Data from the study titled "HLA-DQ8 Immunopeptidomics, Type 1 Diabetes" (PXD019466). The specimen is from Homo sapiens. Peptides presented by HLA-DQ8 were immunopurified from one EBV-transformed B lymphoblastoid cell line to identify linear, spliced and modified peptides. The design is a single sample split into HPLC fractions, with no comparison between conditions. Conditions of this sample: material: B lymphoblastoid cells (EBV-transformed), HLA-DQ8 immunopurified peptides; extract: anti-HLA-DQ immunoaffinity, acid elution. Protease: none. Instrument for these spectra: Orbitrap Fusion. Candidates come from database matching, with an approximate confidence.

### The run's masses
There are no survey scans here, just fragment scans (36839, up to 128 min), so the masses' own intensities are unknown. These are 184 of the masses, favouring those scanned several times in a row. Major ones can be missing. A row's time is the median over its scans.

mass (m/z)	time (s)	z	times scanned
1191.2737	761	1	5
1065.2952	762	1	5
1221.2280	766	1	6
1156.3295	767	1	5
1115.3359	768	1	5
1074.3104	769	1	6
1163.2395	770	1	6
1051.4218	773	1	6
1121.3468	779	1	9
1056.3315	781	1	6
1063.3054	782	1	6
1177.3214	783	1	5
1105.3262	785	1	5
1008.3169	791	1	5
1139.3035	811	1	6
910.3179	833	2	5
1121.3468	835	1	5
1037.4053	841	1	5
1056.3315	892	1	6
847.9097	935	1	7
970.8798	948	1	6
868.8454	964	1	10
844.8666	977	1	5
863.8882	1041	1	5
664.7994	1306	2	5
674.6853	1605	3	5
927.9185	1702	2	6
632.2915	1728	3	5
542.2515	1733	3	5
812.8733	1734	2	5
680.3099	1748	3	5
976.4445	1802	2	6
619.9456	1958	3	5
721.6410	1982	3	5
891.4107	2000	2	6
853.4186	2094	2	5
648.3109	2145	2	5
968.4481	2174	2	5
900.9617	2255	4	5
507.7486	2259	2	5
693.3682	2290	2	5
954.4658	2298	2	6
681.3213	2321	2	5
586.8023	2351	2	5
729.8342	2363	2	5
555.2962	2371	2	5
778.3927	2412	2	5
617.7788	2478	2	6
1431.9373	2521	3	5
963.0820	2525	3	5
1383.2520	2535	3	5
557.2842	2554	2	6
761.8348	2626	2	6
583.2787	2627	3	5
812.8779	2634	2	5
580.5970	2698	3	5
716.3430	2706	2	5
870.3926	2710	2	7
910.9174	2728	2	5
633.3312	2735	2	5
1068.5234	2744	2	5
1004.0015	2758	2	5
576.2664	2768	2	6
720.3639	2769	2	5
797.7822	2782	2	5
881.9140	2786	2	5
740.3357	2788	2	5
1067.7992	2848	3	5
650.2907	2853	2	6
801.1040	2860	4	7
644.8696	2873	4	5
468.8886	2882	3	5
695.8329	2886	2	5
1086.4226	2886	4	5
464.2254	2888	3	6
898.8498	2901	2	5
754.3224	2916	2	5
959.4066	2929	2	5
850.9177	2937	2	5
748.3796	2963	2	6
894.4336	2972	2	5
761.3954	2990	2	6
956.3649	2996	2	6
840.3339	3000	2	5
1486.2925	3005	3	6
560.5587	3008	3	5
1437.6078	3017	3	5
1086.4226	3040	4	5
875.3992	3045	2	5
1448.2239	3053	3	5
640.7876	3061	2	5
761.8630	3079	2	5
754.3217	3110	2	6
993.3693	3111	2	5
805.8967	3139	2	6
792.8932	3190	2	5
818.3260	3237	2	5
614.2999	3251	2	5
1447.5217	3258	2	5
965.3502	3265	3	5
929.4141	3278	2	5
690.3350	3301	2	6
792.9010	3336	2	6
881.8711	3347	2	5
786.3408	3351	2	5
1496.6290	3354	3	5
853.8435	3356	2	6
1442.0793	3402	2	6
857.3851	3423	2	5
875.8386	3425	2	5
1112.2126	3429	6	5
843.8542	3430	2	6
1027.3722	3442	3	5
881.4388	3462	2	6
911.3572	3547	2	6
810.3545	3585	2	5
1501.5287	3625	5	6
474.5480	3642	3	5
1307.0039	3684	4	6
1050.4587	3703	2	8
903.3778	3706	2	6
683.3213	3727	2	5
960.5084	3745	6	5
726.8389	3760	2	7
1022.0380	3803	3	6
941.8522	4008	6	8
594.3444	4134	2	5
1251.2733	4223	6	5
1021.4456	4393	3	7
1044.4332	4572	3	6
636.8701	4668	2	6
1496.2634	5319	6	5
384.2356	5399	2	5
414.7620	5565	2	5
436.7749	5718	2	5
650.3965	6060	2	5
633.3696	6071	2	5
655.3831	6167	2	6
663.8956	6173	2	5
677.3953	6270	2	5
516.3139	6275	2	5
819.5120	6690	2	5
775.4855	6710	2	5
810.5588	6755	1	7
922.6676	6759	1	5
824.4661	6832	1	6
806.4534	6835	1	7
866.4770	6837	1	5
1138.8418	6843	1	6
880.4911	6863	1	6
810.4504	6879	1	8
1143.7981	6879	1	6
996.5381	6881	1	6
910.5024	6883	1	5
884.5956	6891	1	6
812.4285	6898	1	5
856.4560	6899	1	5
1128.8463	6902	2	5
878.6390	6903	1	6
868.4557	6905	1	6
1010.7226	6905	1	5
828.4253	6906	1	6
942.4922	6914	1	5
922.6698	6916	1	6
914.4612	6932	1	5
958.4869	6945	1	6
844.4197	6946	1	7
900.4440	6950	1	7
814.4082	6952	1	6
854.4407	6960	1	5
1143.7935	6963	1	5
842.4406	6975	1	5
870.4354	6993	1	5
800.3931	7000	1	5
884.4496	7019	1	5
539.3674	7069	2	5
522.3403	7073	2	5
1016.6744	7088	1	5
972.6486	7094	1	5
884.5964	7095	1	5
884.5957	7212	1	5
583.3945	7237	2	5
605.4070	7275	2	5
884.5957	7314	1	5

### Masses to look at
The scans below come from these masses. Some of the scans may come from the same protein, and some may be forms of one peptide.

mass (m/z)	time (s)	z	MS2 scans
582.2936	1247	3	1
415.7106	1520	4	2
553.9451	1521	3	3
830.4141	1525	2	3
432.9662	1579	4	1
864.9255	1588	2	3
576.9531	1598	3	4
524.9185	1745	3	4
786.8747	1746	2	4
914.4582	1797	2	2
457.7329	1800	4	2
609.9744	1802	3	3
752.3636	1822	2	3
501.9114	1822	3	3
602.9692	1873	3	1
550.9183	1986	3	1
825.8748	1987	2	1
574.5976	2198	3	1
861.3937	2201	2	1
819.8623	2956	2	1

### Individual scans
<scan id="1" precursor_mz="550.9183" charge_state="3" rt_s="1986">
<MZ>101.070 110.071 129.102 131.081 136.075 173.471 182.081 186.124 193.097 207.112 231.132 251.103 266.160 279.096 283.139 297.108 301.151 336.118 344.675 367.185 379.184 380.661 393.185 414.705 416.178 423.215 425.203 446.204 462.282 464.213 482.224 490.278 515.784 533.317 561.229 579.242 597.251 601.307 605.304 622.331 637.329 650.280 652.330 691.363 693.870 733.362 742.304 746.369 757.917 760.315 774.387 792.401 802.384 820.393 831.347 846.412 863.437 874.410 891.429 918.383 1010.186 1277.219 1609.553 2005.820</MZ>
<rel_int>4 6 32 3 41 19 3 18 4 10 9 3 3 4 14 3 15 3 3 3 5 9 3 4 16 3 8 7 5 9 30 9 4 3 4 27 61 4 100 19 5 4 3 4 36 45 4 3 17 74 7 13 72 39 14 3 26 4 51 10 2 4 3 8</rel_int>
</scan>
Marked peaks:
m/z 182.08: y1 +Y
m/z 297.11: y2 +D
m/z 425.20: y3 +K
m/z 482.22: y4 +G
m/z 597.25: y5 +D
m/z 760.32: y6 +Y
m/z 380.66: y6++
m/z 831.35: y7 +A
m/z 416.18: y7++
m/z 918.38: y8 +S
m/z 490.28: b4
m/z 605.30: b5 +D
m/z 733.36: b6 +Q
m/z 367.19: b6++
m/z 820.39: b7 +S
m/z 891.43: b8 +A
m/z 279.10: y2-H2O
m/z 464.21: y4-H2O
m/z 579.24: y5-H2O
m/z 742.30: y6-H2O
m/z 802.38: b7-H2O
m/z 874.41: b8-NH3
m/z 462.28: a4
m/z 792.40: a7
m/z 863.44: a8
m/z 186.12: internal GK
m/z 301.15: internal DGK
m/z 336.12: internal GYD
m/z 101.07: imm. Q
m/z 136.08: imm. Y
Best candidate: LRGYDQSAYDGKDY (99%)
Source protein: HLA class I histocompatibility antigen, C alpha chain (HLA-C, P10321)

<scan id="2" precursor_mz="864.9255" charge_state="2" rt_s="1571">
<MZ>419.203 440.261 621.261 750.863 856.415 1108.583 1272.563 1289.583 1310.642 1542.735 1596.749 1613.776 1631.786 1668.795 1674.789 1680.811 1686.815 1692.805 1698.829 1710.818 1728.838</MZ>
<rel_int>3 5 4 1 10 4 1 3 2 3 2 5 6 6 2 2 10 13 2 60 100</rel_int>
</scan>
Marked peaks:
m/z 440.26: y4
m/z 1108.58: y11
m/z 1310.64: y13 +SD
m/z 419.20: b3 +RFD
m/z 621.26: b5 +SD
m/z 1289.58: b12
m/z 1542.74: b14 +PR
m/z 1613.78: b15 +A
m/z 1272.56: b12-NH3
m/z 1596.75: b15-NH3
m/z 856.42: precursor-NH3++
m/z 1728.84: precursor
Best candidate: RFDSDAASPRGEPRAP (90%)
Source protein: HLA class I histocompatibility antigen, C alpha chain (HLA-C, P10321)

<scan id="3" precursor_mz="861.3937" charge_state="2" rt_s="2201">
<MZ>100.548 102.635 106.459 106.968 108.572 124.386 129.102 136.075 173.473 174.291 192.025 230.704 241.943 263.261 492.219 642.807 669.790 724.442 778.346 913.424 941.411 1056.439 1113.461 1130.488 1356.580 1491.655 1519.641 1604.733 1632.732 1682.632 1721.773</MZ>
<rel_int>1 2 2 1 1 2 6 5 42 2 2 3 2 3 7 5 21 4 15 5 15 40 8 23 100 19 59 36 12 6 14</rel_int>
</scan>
Marked peaks:
m/z 492.22: b4
m/z 778.35: b7 +QSA
m/z 941.41: b8 +Y
m/z 1056.44: b9 +D
m/z 1113.46: b10 +G
m/z 1356.58: b12 +KD
m/z 1519.64: b13 +Y
m/z 1632.73: b14 +I
m/z 669.79: b12-H2O++
m/z 1491.66: a13
m/z 1604.73: a14
m/z 1721.77: precursor
m/z 136.08: imm. Y
Best candidate: RGYDQSAYDGKDYIA (99%)
Source protein: HLA class I histocompatibility antigen, C alpha chain (HLA-C, P10321)

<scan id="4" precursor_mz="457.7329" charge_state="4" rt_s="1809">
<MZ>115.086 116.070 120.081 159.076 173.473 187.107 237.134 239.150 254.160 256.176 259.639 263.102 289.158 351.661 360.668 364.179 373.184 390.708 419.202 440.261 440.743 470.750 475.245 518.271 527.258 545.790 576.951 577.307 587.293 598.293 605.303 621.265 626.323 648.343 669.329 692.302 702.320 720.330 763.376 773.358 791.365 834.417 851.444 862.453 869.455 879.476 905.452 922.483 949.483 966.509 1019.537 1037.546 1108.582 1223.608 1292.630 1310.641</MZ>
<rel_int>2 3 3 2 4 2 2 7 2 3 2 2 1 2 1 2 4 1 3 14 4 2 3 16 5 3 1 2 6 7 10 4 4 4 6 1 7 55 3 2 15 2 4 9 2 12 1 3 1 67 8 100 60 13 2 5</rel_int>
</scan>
Against scan 2, the neutral mass is about 99.07 Da heavier. Recurring here: scan 2's y4, y11 and y13. Shifted by that mass: scan 2's b3 to 518.27 (b4 here), b5 to 720.33 (b6 here).
Marked peaks:
m/z 116.07: y1 +P
m/z 187.11: y2 +A
m/z 440.26: y4 +PR
m/z 626.32: y6 +GE
m/z 879.48: y8 +PR
m/z 966.51: y9 +S
m/z 1037.55: y10 +A
m/z 1108.58: y11 +A
m/z 1223.61: y12 +D
m/z 1310.64: y13 +S
m/z 576.95: y16+++ +RFD
m/z 256.18: b2 +VR
m/z 518.27: b4 +FD
m/z 259.64: b4++
m/z 605.30: b5 +S
m/z 720.33: b6 +D
m/z 360.67: b6++
m/z 791.37: b7 +A
m/z 862.45: y8-NH3
m/z 949.48: y9-NH3
m/z 475.25: y9-NH3++
m/z 1019.54: y10-H2O
m/z 545.79: y11-H2O++
m/z 1292.63: y13-H2O
m/z 239.15: b2-NH3
m/z 120.08: b2-NH3++
m/z 587.29: b5-H2O
m/z 702.32: b6-H2O
m/z 351.66: b6-H2O++
m/z 773.36: b7-H2O
m/z 577.31: a5
m/z 763.38: a7
m/z 159.08: internal AS
m/z 254.16: internal PR
m/z 263.10: internal FD
m/z 419.20: internal RFD
Best candidate: VRFDSDAASPRGEPRAP (99%)
Source protein: HLA class I histocompatibility antigen, C alpha chain (HLA-C, P10321)

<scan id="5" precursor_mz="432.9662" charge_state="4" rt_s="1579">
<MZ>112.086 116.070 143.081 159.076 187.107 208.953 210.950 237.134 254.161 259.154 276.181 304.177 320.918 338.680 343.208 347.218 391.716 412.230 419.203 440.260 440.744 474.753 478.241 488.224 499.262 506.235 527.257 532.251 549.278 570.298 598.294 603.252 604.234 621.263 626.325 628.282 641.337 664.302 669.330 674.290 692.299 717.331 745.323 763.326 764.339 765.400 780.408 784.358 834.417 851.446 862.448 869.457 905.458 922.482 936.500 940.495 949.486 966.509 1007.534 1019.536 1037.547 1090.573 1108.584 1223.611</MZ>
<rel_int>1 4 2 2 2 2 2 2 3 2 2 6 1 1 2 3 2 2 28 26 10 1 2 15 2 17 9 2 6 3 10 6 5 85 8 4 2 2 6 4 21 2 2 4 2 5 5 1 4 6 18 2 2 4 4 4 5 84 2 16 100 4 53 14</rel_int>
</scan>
Same neutral mass as scan 2, at another charge and at about the same time. The peaks in common include scan 2's b3, b5, y4 and y11.
Marked peaks:
m/z 116.07: y1 +P
m/z 187.11: y2 +A
m/z 343.21: y3 +R
m/z 440.26: y4 +P
m/z 626.33: y6 +GE
m/z 391.72: y7++ +R
m/z 966.51: y9 +SP
m/z 1037.55: y10 +A
m/z 1108.58: y11 +A
m/z 1223.61: y12 +D
m/z 304.18: b2 +RF
m/z 419.20: b3 +D
m/z 506.24: b4 +S
m/z 621.26: b5 +D
m/z 692.30: b6 +A
m/z 765.40: y7-NH3
m/z 862.45: y8-NH3
m/z 949.49: y9-NH3
m/z 474.75: y9-H2O++
m/z 1019.54: y10-H2O
m/z 1090.57: y11-H2O
m/z 488.22: b4-H2O
m/z 603.25: b5-H2O
m/z 604.23: b5-NH3
m/z 674.29: b6-H2O
m/z 745.32: b7-H2O
m/z 276.18: a2
m/z 478.24: a4
m/z 664.30: a6
m/z 143.08: internal AA
m/z 159.08: internal AS
m/z 254.16: internal PR
m/z 412.23: internal ASPR
m/z 112.09: imm. R-NH3
Best candidate: RFDSDAASPRGEPRAP (99%)
Source protein: HLA class I histocompatibility antigen, C alpha chain (HLA-C, P10321)

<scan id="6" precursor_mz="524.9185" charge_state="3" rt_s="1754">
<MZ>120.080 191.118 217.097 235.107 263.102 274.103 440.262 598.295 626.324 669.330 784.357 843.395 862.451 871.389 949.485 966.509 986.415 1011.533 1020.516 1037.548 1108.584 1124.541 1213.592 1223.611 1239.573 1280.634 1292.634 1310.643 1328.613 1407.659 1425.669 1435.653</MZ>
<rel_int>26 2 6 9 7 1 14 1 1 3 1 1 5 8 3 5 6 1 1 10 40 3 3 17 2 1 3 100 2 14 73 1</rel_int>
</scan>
Against scan 5, this peptide measures about 156.10 Da lighter. Recurring here: that scan's y4, y6, y9, y10, y11 and y12. Moved by the same mass: that scan's b3 to 263.10 (b2 here).
Marked peaks:
m/z 440.26: y4
m/z 626.32: y6 +GE
m/z 966.51: y9 +SPR
m/z 1037.55: y10 +A
m/z 1108.58: y11 +A
m/z 1223.61: y12 +D
m/z 1310.64: y13 +S
m/z 1425.67: y14 +D
m/z 263.10: b2 +FD
m/z 862.45: y8-NH3
m/z 949.49: y9-NH3
m/z 1020.52: y10-NH3
m/z 1292.63: y13-H2O
m/z 1407.66: y14-H2O
m/z 235.11: a2
m/z 274.10: internal SDA
m/z 120.08: imm. F
Best candidate: FDSDAASPRGEPRAP (99%)
Source protein: HLA class I histocompatibility antigen, C alpha chain (HLA-C, P10321)

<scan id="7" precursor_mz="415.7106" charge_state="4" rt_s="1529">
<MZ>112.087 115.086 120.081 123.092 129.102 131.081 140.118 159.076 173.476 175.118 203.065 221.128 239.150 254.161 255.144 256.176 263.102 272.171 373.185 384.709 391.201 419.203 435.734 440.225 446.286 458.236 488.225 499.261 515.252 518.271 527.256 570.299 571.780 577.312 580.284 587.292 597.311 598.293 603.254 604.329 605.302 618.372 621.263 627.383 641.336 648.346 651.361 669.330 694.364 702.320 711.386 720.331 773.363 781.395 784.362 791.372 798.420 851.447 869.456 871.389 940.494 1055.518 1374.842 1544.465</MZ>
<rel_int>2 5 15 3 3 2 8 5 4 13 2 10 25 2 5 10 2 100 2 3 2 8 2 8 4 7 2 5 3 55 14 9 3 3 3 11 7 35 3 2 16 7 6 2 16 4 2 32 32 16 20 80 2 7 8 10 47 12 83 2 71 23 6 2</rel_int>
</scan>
Compared with scan 4, the neutral mass is about 168.09 Da lighter. The peaks in common include scan 4's b2, b4, b5, b6 and b7. Moved by the same mass: scan 4's y4 to 272.17 (y2 here), y6 to 458.24 (y4 here), y8 to 711.39 (y6 here), y9 to 798.42 (y7 here), y10 to 869.46 (y8 here).
Marked peaks:
m/z 175.12: y1 +R
m/z 272.17: y2 +P
m/z 458.24: y4 +GE
m/z 711.39: y6 +PR
m/z 798.42: y7 +S
m/z 869.46: y8 +A
m/z 940.49: y9 +A
m/z 1055.52: y10 +D
m/z 571.78: y11++ +S
m/z 256.18: b2 +VR
m/z 518.27: b4 +FD
m/z 605.30: b5 +S
m/z 720.33: b6 +D
m/z 791.37: b7 +A
m/z 254.16: y2-H2O
m/z 255.14: y2-NH3
m/z 440.23: y4-H2O
m/z 597.31: y5-NH3
m/z 694.36: y6-NH3
m/z 781.40: y7-NH3
m/z 391.20: y7-NH3++
m/z 851.45: y8-H2O
m/z 239.15: b2-NH3
m/z 120.08: b2-NH3++
m/z 587.29: b5-H2O
m/z 702.32: b6-H2O
m/z 773.36: b7-H2O
m/z 577.31: a5
m/z 131.08: internal AS-CO
m/z 159.08: internal AS
m/z 203.07: internal DS
m/z 263.10: internal FD
m/z 419.20: internal RFD
m/z 112.09: imm. R-NH3
Best candidate: VRFDSDAASPRGEPR (99%)
Source protein: HLA class I histocompatibility antigen, C alpha chain (HLA-C, P10321)

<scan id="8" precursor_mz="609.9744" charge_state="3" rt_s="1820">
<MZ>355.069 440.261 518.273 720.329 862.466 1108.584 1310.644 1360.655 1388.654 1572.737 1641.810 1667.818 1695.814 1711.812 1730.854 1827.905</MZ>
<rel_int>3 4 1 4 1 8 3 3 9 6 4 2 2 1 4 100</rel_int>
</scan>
Same neutral mass as scan 4, in a different charge state and at about the same time. The peaks in common include scan 4's b4, b6, y4, y11 and y13.
Marked peaks:
m/z 440.26: y4
m/z 1108.58: y11
m/z 1310.64: y13 +SD
m/z 1572.74: y15 +FD
m/z 518.27: b4
m/z 720.33: b6 +SD
m/z 1388.65: b13
m/z 1641.81: b15 +PR
m/z 1711.81: y16-NH3
m/z 1695.81: b16-NH3
m/z 1360.66: a13
m/z 1827.91: precursor
Best candidate: VRFDSDAASPRGEPRAP (90%)
Source protein: HLA class I histocompatibility antigen, C alpha chain (HLA-C, P10321)

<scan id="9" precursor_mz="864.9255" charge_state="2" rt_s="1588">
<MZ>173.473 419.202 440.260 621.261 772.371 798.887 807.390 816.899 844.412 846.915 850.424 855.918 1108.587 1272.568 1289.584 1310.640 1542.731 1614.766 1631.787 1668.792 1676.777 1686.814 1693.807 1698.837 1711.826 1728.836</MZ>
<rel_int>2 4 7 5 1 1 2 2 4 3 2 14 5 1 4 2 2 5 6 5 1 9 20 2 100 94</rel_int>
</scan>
Same precursor as scan 2 and at about the same time. Recurring here: that scan's b3, b5, b12, b14, y4, y11 and y13.
Marked peaks:
m/z 440.26: y4
m/z 1108.59: y11
m/z 1310.64: y13 +SD
m/z 419.20: b3 +RFD
m/z 621.26: b5 +SD
m/z 1289.58: b12
m/z 1542.73: b14 +PR
m/z 807.39: b15++ +A
m/z 855.92: precursor-H2O++
m/z 1728.84: precursor
Best candidate: RFDSDAASPRGEPRAP (90%)
Source protein: HLA class I histocompatibility antigen, C alpha chain (HLA-C, P10321)

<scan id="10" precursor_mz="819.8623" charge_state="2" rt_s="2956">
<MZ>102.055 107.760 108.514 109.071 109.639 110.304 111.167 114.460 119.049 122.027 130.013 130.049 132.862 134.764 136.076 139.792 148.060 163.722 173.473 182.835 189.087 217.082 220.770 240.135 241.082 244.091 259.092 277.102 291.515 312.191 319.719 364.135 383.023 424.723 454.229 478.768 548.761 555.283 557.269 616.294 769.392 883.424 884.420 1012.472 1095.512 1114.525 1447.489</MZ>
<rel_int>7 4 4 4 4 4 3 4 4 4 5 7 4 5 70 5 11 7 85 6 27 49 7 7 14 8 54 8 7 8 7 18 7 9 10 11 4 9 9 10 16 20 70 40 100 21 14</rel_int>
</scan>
Marked peaks:
m/z 148.06: y1 +E
m/z 277.10: y2 +E
m/z 364.14: y3 +S
m/z 312.19: b3 +TPI
m/z 555.28: b5 +QD
m/z 883.42: b8 +NVD
m/z 130.05: y1-H2O
m/z 259.09: y2-H2O
m/z 454.23: internal PIQD
m/z 102.06: imm. E
m/z 136.08: imm. Y
Best candidate: TPIQDNVDQTYSEE (90%)
Source protein: Germinal center-associated signaling and motility protein (GCSAM, Q8N6F7)

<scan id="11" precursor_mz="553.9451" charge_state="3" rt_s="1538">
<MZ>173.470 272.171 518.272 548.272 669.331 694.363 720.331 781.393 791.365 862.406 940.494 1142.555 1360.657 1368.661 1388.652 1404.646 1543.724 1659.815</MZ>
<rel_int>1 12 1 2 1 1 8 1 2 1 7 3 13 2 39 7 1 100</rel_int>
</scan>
The same neutral mass as scan 7, in a different charge state and at about the same time. Shared peaks include scan 7's b4, b6, b7, y2 and y9.
Marked peaks:
m/z 272.17: y2 +PR
m/z 940.49: y9
m/z 1142.56: y11 +SD
m/z 1404.65: y13 +FD
m/z 518.27: b4
m/z 720.33: b6 +SD
m/z 791.37: b7 +A
m/z 862.41: b8 +A
m/z 1388.65: b13
m/z 694.36: y6-NH3
m/z 781.39: y7-NH3
m/z 1543.72: y14-NH3
m/z 1360.66: a13
m/z 548.27: precursor-NH3+++
m/z 1659.82: precursor
Best candidate: VRFDSDAASPRGEPR (90%)
Source protein: HLA class I histocompatibility antigen, C alpha chain (HLA-C, P10321)

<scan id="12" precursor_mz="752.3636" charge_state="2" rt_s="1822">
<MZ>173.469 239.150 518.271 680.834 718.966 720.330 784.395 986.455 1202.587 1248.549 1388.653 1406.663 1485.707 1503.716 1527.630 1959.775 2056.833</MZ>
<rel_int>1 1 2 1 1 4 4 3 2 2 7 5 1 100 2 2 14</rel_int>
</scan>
Compared with scan 7, the neutral mass is about 156.10 Da lighter. Shared peaks include that scan's b4 and b6. Moved by the same mass: that scan's y9 to 784.40 (y8 here).
Marked peaks:
m/z 784.40: y8
m/z 986.46: y10 +SD
m/z 1248.55: y12 +FD
m/z 518.27: b4
m/z 720.33: b6 +SD
m/z 1202.59: b11
m/z 1388.65: b13 +GE
m/z 239.15: b2-NH3
m/z 1503.72: precursor
Best candidate: VRFDSDAASPRGEP (90%)
Source protein: HLA class I histocompatibility antigen, C alpha chain (HLA-C, P10321)

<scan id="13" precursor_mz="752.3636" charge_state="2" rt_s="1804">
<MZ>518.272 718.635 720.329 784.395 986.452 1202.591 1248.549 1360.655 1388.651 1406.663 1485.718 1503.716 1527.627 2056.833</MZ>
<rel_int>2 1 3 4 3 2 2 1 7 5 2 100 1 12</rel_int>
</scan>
Same precursor as scan 12 and at about the same time. The peaks in common include that scan's b4, b6, b11, b13, y8, y10 and y12.
Marked peaks:
m/z 784.40: y8
m/z 986.45: y10 +SD
m/z 1248.55: y12 +FD
m/z 518.27: b4
m/z 720.33: b6 +SD
m/z 1202.59: b11
m/z 1388.65: b13 +GE
m/z 1360.66: a13
m/z 1503.72: precursor
Best candidate: VRFDSDAASPRGEP (90%)
Source protein: HLA class I histocompatibility antigen, C alpha chain (HLA-C, P10321)

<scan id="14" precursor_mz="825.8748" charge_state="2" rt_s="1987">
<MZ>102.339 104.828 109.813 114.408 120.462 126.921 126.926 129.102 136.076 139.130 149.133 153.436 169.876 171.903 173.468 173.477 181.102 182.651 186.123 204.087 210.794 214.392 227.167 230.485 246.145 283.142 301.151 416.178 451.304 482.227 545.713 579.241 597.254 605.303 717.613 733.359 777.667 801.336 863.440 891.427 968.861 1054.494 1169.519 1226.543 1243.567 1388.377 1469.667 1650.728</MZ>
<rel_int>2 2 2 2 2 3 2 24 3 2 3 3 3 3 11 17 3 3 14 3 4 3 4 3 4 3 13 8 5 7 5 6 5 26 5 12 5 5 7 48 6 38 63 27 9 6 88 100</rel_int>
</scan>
Same neutral mass as scan 1, at another charge and at about the same time. Recurring here: that scan's b5, b6, b8, y4, y5 and y7++.
Marked peaks:
m/z 482.23: y4
m/z 597.25: y5 +D
m/z 416.18: y7++ +AY
m/z 605.30: b5
m/z 733.36: b6 +Q
m/z 891.43: b8 +SA
m/z 1054.49: b9 +Y
m/z 1169.52: b10 +D
m/z 1226.54: b11 +G
m/z 1469.67: b13 +KD
m/z 579.24: y5-H2O
m/z 863.44: a8
m/z 1650.73: precursor
m/z 186.12: internal GK
m/z 301.15: internal DGK
m/z 136.08: imm. Y
Best candidate: LRGYDQSAYDGKDY (99%)
Source protein: HLA class I histocompatibility antigen, C alpha chain (HLA-C, P10321)

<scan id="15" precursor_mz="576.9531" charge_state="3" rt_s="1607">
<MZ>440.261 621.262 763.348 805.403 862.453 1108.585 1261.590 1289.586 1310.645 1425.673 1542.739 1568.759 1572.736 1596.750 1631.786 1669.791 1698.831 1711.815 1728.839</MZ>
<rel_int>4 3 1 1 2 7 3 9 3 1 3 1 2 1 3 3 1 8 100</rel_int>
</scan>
Same neutral mass as scan 2, in a different charge state. Shared peaks include that scan's b5, b12, b14, y4, y11 and y13.
Marked peaks:
m/z 440.26: y4
m/z 1108.59: y11
m/z 1310.65: y13 +SD
m/z 1425.67: y14 +D
m/z 1572.74: y15 +F
m/z 621.26: b5
m/z 1289.59: b12
m/z 1542.74: b14 +PR
m/z 862.45: y8-NH3
m/z 1596.75: b15-NH3
m/z 1261.59: a12
m/z 1728.84: precursor
Best candidate: RFDSDAASPRGEPRAP (90%)
Source protein: HLA class I histocompatibility antigen, C alpha chain (HLA-C, P10321)

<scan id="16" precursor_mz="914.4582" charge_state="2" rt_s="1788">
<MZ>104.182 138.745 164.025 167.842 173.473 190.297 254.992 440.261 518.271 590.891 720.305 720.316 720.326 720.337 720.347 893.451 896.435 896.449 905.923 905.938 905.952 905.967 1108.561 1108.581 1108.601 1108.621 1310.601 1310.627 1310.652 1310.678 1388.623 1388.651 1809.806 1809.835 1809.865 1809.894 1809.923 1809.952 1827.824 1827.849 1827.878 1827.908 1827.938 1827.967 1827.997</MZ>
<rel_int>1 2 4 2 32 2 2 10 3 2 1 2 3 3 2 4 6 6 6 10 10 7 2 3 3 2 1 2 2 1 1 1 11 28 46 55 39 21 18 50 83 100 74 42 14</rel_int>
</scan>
Same neutral mass as scan 8, in a different charge state. Recurring here: that scan's b4, b6, b13, y4, y11 and y13.
Marked peaks:
m/z 440.26: y4
m/z 1108.58: y11
m/z 1310.65: y13 +SD
m/z 518.27: b4
m/z 720.33: b6 +SD
m/z 1388.65: b13
m/z 905.95: precursor-NH3++
m/z 1827.91: precursor
Best candidate: VRFDSDAASPRGEPRAP (60%)
Source protein: HLA class I histocompatibility antigen, C alpha chain (HLA-C, P10321), if the peptide is right

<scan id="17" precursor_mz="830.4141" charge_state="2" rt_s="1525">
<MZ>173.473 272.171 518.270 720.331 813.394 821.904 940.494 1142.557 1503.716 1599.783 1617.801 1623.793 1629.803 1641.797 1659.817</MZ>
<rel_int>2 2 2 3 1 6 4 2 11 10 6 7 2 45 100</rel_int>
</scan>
Same neutral mass as scan 11, in a different charge state and at about the same time. The peaks in common include scan 11's b4, b6, y2, y9 and y11.
Marked peaks:
m/z 272.17: y2 +PR
m/z 940.49: y9
m/z 1142.56: y11 +SD
m/z 518.27: b4
m/z 720.33: b6 +SD
m/z 821.90: precursor-NH3++
m/z 1659.82: precursor
Best candidate: VRFDSDAASPRGEPR (60%)
Source protein: HLA class I histocompatibility antigen, C alpha chain (HLA-C, P10321), if the peptide is right

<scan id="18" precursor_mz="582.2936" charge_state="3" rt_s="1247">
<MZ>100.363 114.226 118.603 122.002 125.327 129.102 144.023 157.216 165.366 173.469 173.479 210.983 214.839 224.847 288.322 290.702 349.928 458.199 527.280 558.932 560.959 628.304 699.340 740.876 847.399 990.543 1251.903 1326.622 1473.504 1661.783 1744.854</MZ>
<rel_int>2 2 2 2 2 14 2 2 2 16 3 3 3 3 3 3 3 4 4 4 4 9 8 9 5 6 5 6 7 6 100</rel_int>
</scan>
Marked peaks:
m/z 847.40: y7
m/z 458.20: b4
m/z 628.30: b6 +AV
m/z 699.34: b7 +A
m/z 740.88: b14++
m/z 560.96: precursor-CH4SO+++
m/z 1744.85: precursor
Best candidate: ERGDAVAKASKETHVM[Oxidation] (90%)
Source protein: Proteasome activator complex subunit 2 (PSME2, Q9UL46)

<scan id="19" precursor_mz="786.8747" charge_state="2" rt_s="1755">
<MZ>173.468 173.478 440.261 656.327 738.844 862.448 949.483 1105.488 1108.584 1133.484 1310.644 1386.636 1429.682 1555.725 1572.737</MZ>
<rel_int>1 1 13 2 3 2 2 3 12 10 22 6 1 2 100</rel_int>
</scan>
Same neutral mass as scan 6, in a different charge state and at about the same time. The peaks in common include that scan's y4, y11 and y13.
Marked peaks:
m/z 440.26: y4
m/z 1108.58: y11
m/z 1310.64: y13 +SD
m/z 1133.48: b11
m/z 1386.64: b13 +PR
m/z 862.45: y8-NH3
m/z 949.48: y9-NH3
m/z 1105.49: a11
m/z 1572.74: precursor
Best candidate: FDSDAASPRGEPRAP (90%)
Source protein: HLA class I histocompatibility antigen, C alpha chain (HLA-C, P10321)

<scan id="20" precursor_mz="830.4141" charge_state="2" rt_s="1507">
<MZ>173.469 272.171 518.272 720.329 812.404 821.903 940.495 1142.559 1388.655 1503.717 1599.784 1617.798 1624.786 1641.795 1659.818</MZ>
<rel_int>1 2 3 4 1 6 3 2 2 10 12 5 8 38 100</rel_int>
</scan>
The same neutral mass as scan 11, in a different charge state. Shared peaks include that scan's b4, b6, b13, y2, y9 and y11.
Marked peaks:
m/z 272.17: y2 +PR
m/z 940.50: y9
m/z 1142.56: y11 +SD
m/z 518.27: b4
m/z 720.33: b6 +SD
m/z 1388.66: b13
m/z 821.90: precursor-NH3++
m/z 1659.82: precursor
Best candidate: VRFDSDAASPRGEPR (60%)
Source protein: HLA class I histocompatibility antigen, C alpha chain (HLA-C, P10321), if the peptide is right

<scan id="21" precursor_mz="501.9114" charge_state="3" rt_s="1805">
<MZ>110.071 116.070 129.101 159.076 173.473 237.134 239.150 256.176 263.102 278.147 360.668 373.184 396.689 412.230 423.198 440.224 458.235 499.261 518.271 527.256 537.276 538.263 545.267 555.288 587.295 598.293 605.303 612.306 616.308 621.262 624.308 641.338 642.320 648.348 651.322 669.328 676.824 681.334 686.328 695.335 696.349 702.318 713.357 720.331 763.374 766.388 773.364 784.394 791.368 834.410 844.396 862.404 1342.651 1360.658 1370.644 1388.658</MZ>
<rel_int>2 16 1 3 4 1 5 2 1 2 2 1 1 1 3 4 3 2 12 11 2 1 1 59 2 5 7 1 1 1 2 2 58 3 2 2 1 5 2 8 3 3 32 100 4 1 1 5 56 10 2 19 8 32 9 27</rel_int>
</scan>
The same neutral mass as scan 12, at another charge and at about the same time. The peaks in common include that scan's b4, b6, b13 and y8.
Marked peaks:
m/z 116.07: y1 +P
m/z 458.24: y4 +RGE
m/z 555.29: y5 +P
m/z 278.15: y5++
m/z 642.32: y6 +S
m/z 713.36: y7 +A
m/z 784.39: y8 +A
m/z 256.18: b2 +VR
m/z 518.27: b4 +FD
m/z 605.30: b5 +S
m/z 720.33: b6 +D
m/z 360.67: b6++
m/z 791.37: b7 +A
m/z 862.40: b8 +A
m/z 1388.66: b13
m/z 440.22: y4-H2O
m/z 537.28: y5-H2O
m/z 538.26: y5-NH3
m/z 624.31: y6-H2O
m/z 766.39: y8-H2O
m/z 239.15: b2-NH3
m/z 587.30: b5-H2O
m/z 702.32: b6-H2O
m/z 844.40: b8-H2O
m/z 1370.64: b13-H2O
m/z 763.37: a7
m/z 834.41: a8
m/z 1360.66: a13
m/z 159.08: internal AS
m/z 263.10: internal FD
m/z 412.23: internal ASPR
Best candidate: VRFDSDAASPRGEP (99%)
Source protein: HLA class I histocompatibility antigen, C alpha chain (HLA-C, P10321)

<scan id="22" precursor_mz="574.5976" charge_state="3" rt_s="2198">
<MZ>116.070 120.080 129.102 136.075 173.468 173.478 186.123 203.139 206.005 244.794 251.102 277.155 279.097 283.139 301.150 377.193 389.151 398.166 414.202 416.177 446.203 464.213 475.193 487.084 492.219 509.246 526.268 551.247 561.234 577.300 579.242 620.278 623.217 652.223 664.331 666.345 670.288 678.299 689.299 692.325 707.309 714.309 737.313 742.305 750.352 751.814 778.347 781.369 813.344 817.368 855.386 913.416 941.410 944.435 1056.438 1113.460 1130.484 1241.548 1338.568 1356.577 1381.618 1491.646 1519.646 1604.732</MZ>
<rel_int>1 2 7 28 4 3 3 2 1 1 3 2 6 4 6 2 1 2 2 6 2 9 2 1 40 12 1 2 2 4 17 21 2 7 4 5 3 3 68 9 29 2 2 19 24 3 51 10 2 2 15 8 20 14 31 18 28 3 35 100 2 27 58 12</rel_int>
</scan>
The same neutral mass as scan 3, in a different charge state and at about the same time. Recurring here: scan 3's b4, b7, b8, b9, b10, b12 and b13.
Marked peaks:
m/z 203.14: y2 +IA
m/z 666.35: y6
m/z 781.37: y7 +D
m/z 944.44: y8 +Y
m/z 377.19: b3 +RGY
m/z 492.22: b4 +D
m/z 620.28: b5 +Q
m/z 707.31: b6 +S
m/z 778.35: b7 +A
m/z 941.41: b8 +Y
m/z 1056.44: b9 +D
m/z 1113.46: b10 +G
m/z 1241.55: b11 +K
m/z 1356.58: b12 +D
m/z 1519.65: b13 +Y
m/z 464.21: y8-NH3++
m/z 475.19: b4-NH3
m/z 689.30: b6-H2O
m/z 1338.57: b12-H2O
m/z 751.81: b13-NH3++
m/z 750.35: a7
m/z 913.42: a8
m/z 1491.65: a13
m/z 186.12: internal GK
m/z 251.10: internal YD-CO
m/z 277.16: internal YI
m/z 279.10: internal YD
m/z 301.15: internal DGK
m/z 416.18: internal DGKD
m/z 136.08: imm. Y
Best candidate: RGYDQSAYDGKDYIA (99%)
Source protein: HLA class I histocompatibility antigen, C alpha chain (HLA-C, P10321)

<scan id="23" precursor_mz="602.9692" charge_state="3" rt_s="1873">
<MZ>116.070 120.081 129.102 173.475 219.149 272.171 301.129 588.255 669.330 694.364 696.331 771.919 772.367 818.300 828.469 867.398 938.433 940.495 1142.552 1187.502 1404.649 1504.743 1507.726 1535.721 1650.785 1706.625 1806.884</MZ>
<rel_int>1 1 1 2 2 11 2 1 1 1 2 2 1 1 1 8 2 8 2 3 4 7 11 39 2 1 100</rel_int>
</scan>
Against scan 11, the neutral mass is about 147.07 Da heavier. The peaks in common include scan 11's y2, y9, y11 and y13. Shifted by that mass: that scan's b6 to 867.40 (b7 here), b7 to 938.43 (b8 here), b13 to 1535.72 (b14 here).
Marked peaks:
m/z 272.17: y2 +PR
m/z 940.50: y9
m/z 1142.55: y11 +SD
m/z 1404.65: y13 +FD
m/z 867.40: b7
m/z 938.43: b8 +A
m/z 1535.72: b14
m/z 694.36: y6-NH3
m/z 772.37: y14-NH3++
m/z 219.15: a2
m/z 1507.73: a14
m/z 1806.88: precursor
m/z 120.08: imm. F
Best candidate: FVRFDSDAASPRGEPR (90%)
Source protein: HLA class I histocompatibility antigen, C alpha chain (HLA-C, P10321)

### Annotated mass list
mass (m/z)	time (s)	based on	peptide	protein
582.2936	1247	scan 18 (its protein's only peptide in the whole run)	ERGDAVAKASKETHVM[Oxidation]	PSME2 (rests on one peptide)
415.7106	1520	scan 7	VRFDSDAASPRGEPR	HLA-C
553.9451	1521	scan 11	VRFDSDAASPRGEPR	HLA-C
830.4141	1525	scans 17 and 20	VRFDSDAASPRGEPR (uncertain)	HLA-C, if the peptide is right
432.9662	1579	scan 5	RFDSDAASPRGEPRAP	HLA-C
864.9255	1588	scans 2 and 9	RFDSDAASPRGEPRAP	HLA-C
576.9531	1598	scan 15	RFDSDAASPRGEPRAP	HLA-C
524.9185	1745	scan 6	FDSDAASPRGEPRAP	HLA-C
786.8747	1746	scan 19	FDSDAASPRGEPRAP	HLA-C
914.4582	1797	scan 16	VRFDSDAASPRGEPRAP (uncertain)	HLA-C, if the peptide is right
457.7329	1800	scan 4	VRFDSDAASPRGEPRAP	HLA-C
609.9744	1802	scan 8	VRFDSDAASPRGEPRAP	HLA-C
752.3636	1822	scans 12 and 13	VRFDSDAASPRGEP	HLA-C
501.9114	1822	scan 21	VRFDSDAASPRGEP	HLA-C
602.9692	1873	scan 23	FVRFDSDAASPRGEPR	HLA-C
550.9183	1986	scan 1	LRGYDQSAYDGKDY	HLA-C
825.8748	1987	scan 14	LRGYDQSAYDGKDY	HLA-C
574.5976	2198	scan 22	RGYDQSAYDGKDYIA	HLA-C
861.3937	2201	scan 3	RGYDQSAYDGKDYIA	HLA-C
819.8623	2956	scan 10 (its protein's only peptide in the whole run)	TPIQDNVDQTYSEE	GCSAM (rests on one peptide)

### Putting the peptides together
- Scans 1, 2, 3, 4, 5, 6, 7, 8, 9, 11, 12, 13, 14, 15, 19, 21, 22 and 23: 8 peptides of HLA class I histocompatibility antigen, C alpha chain (HLA-C, P10321). These scans cover residues 57-74 and 134-149 of its 366 residues. Scans 16, 17 and 20 may belong here too.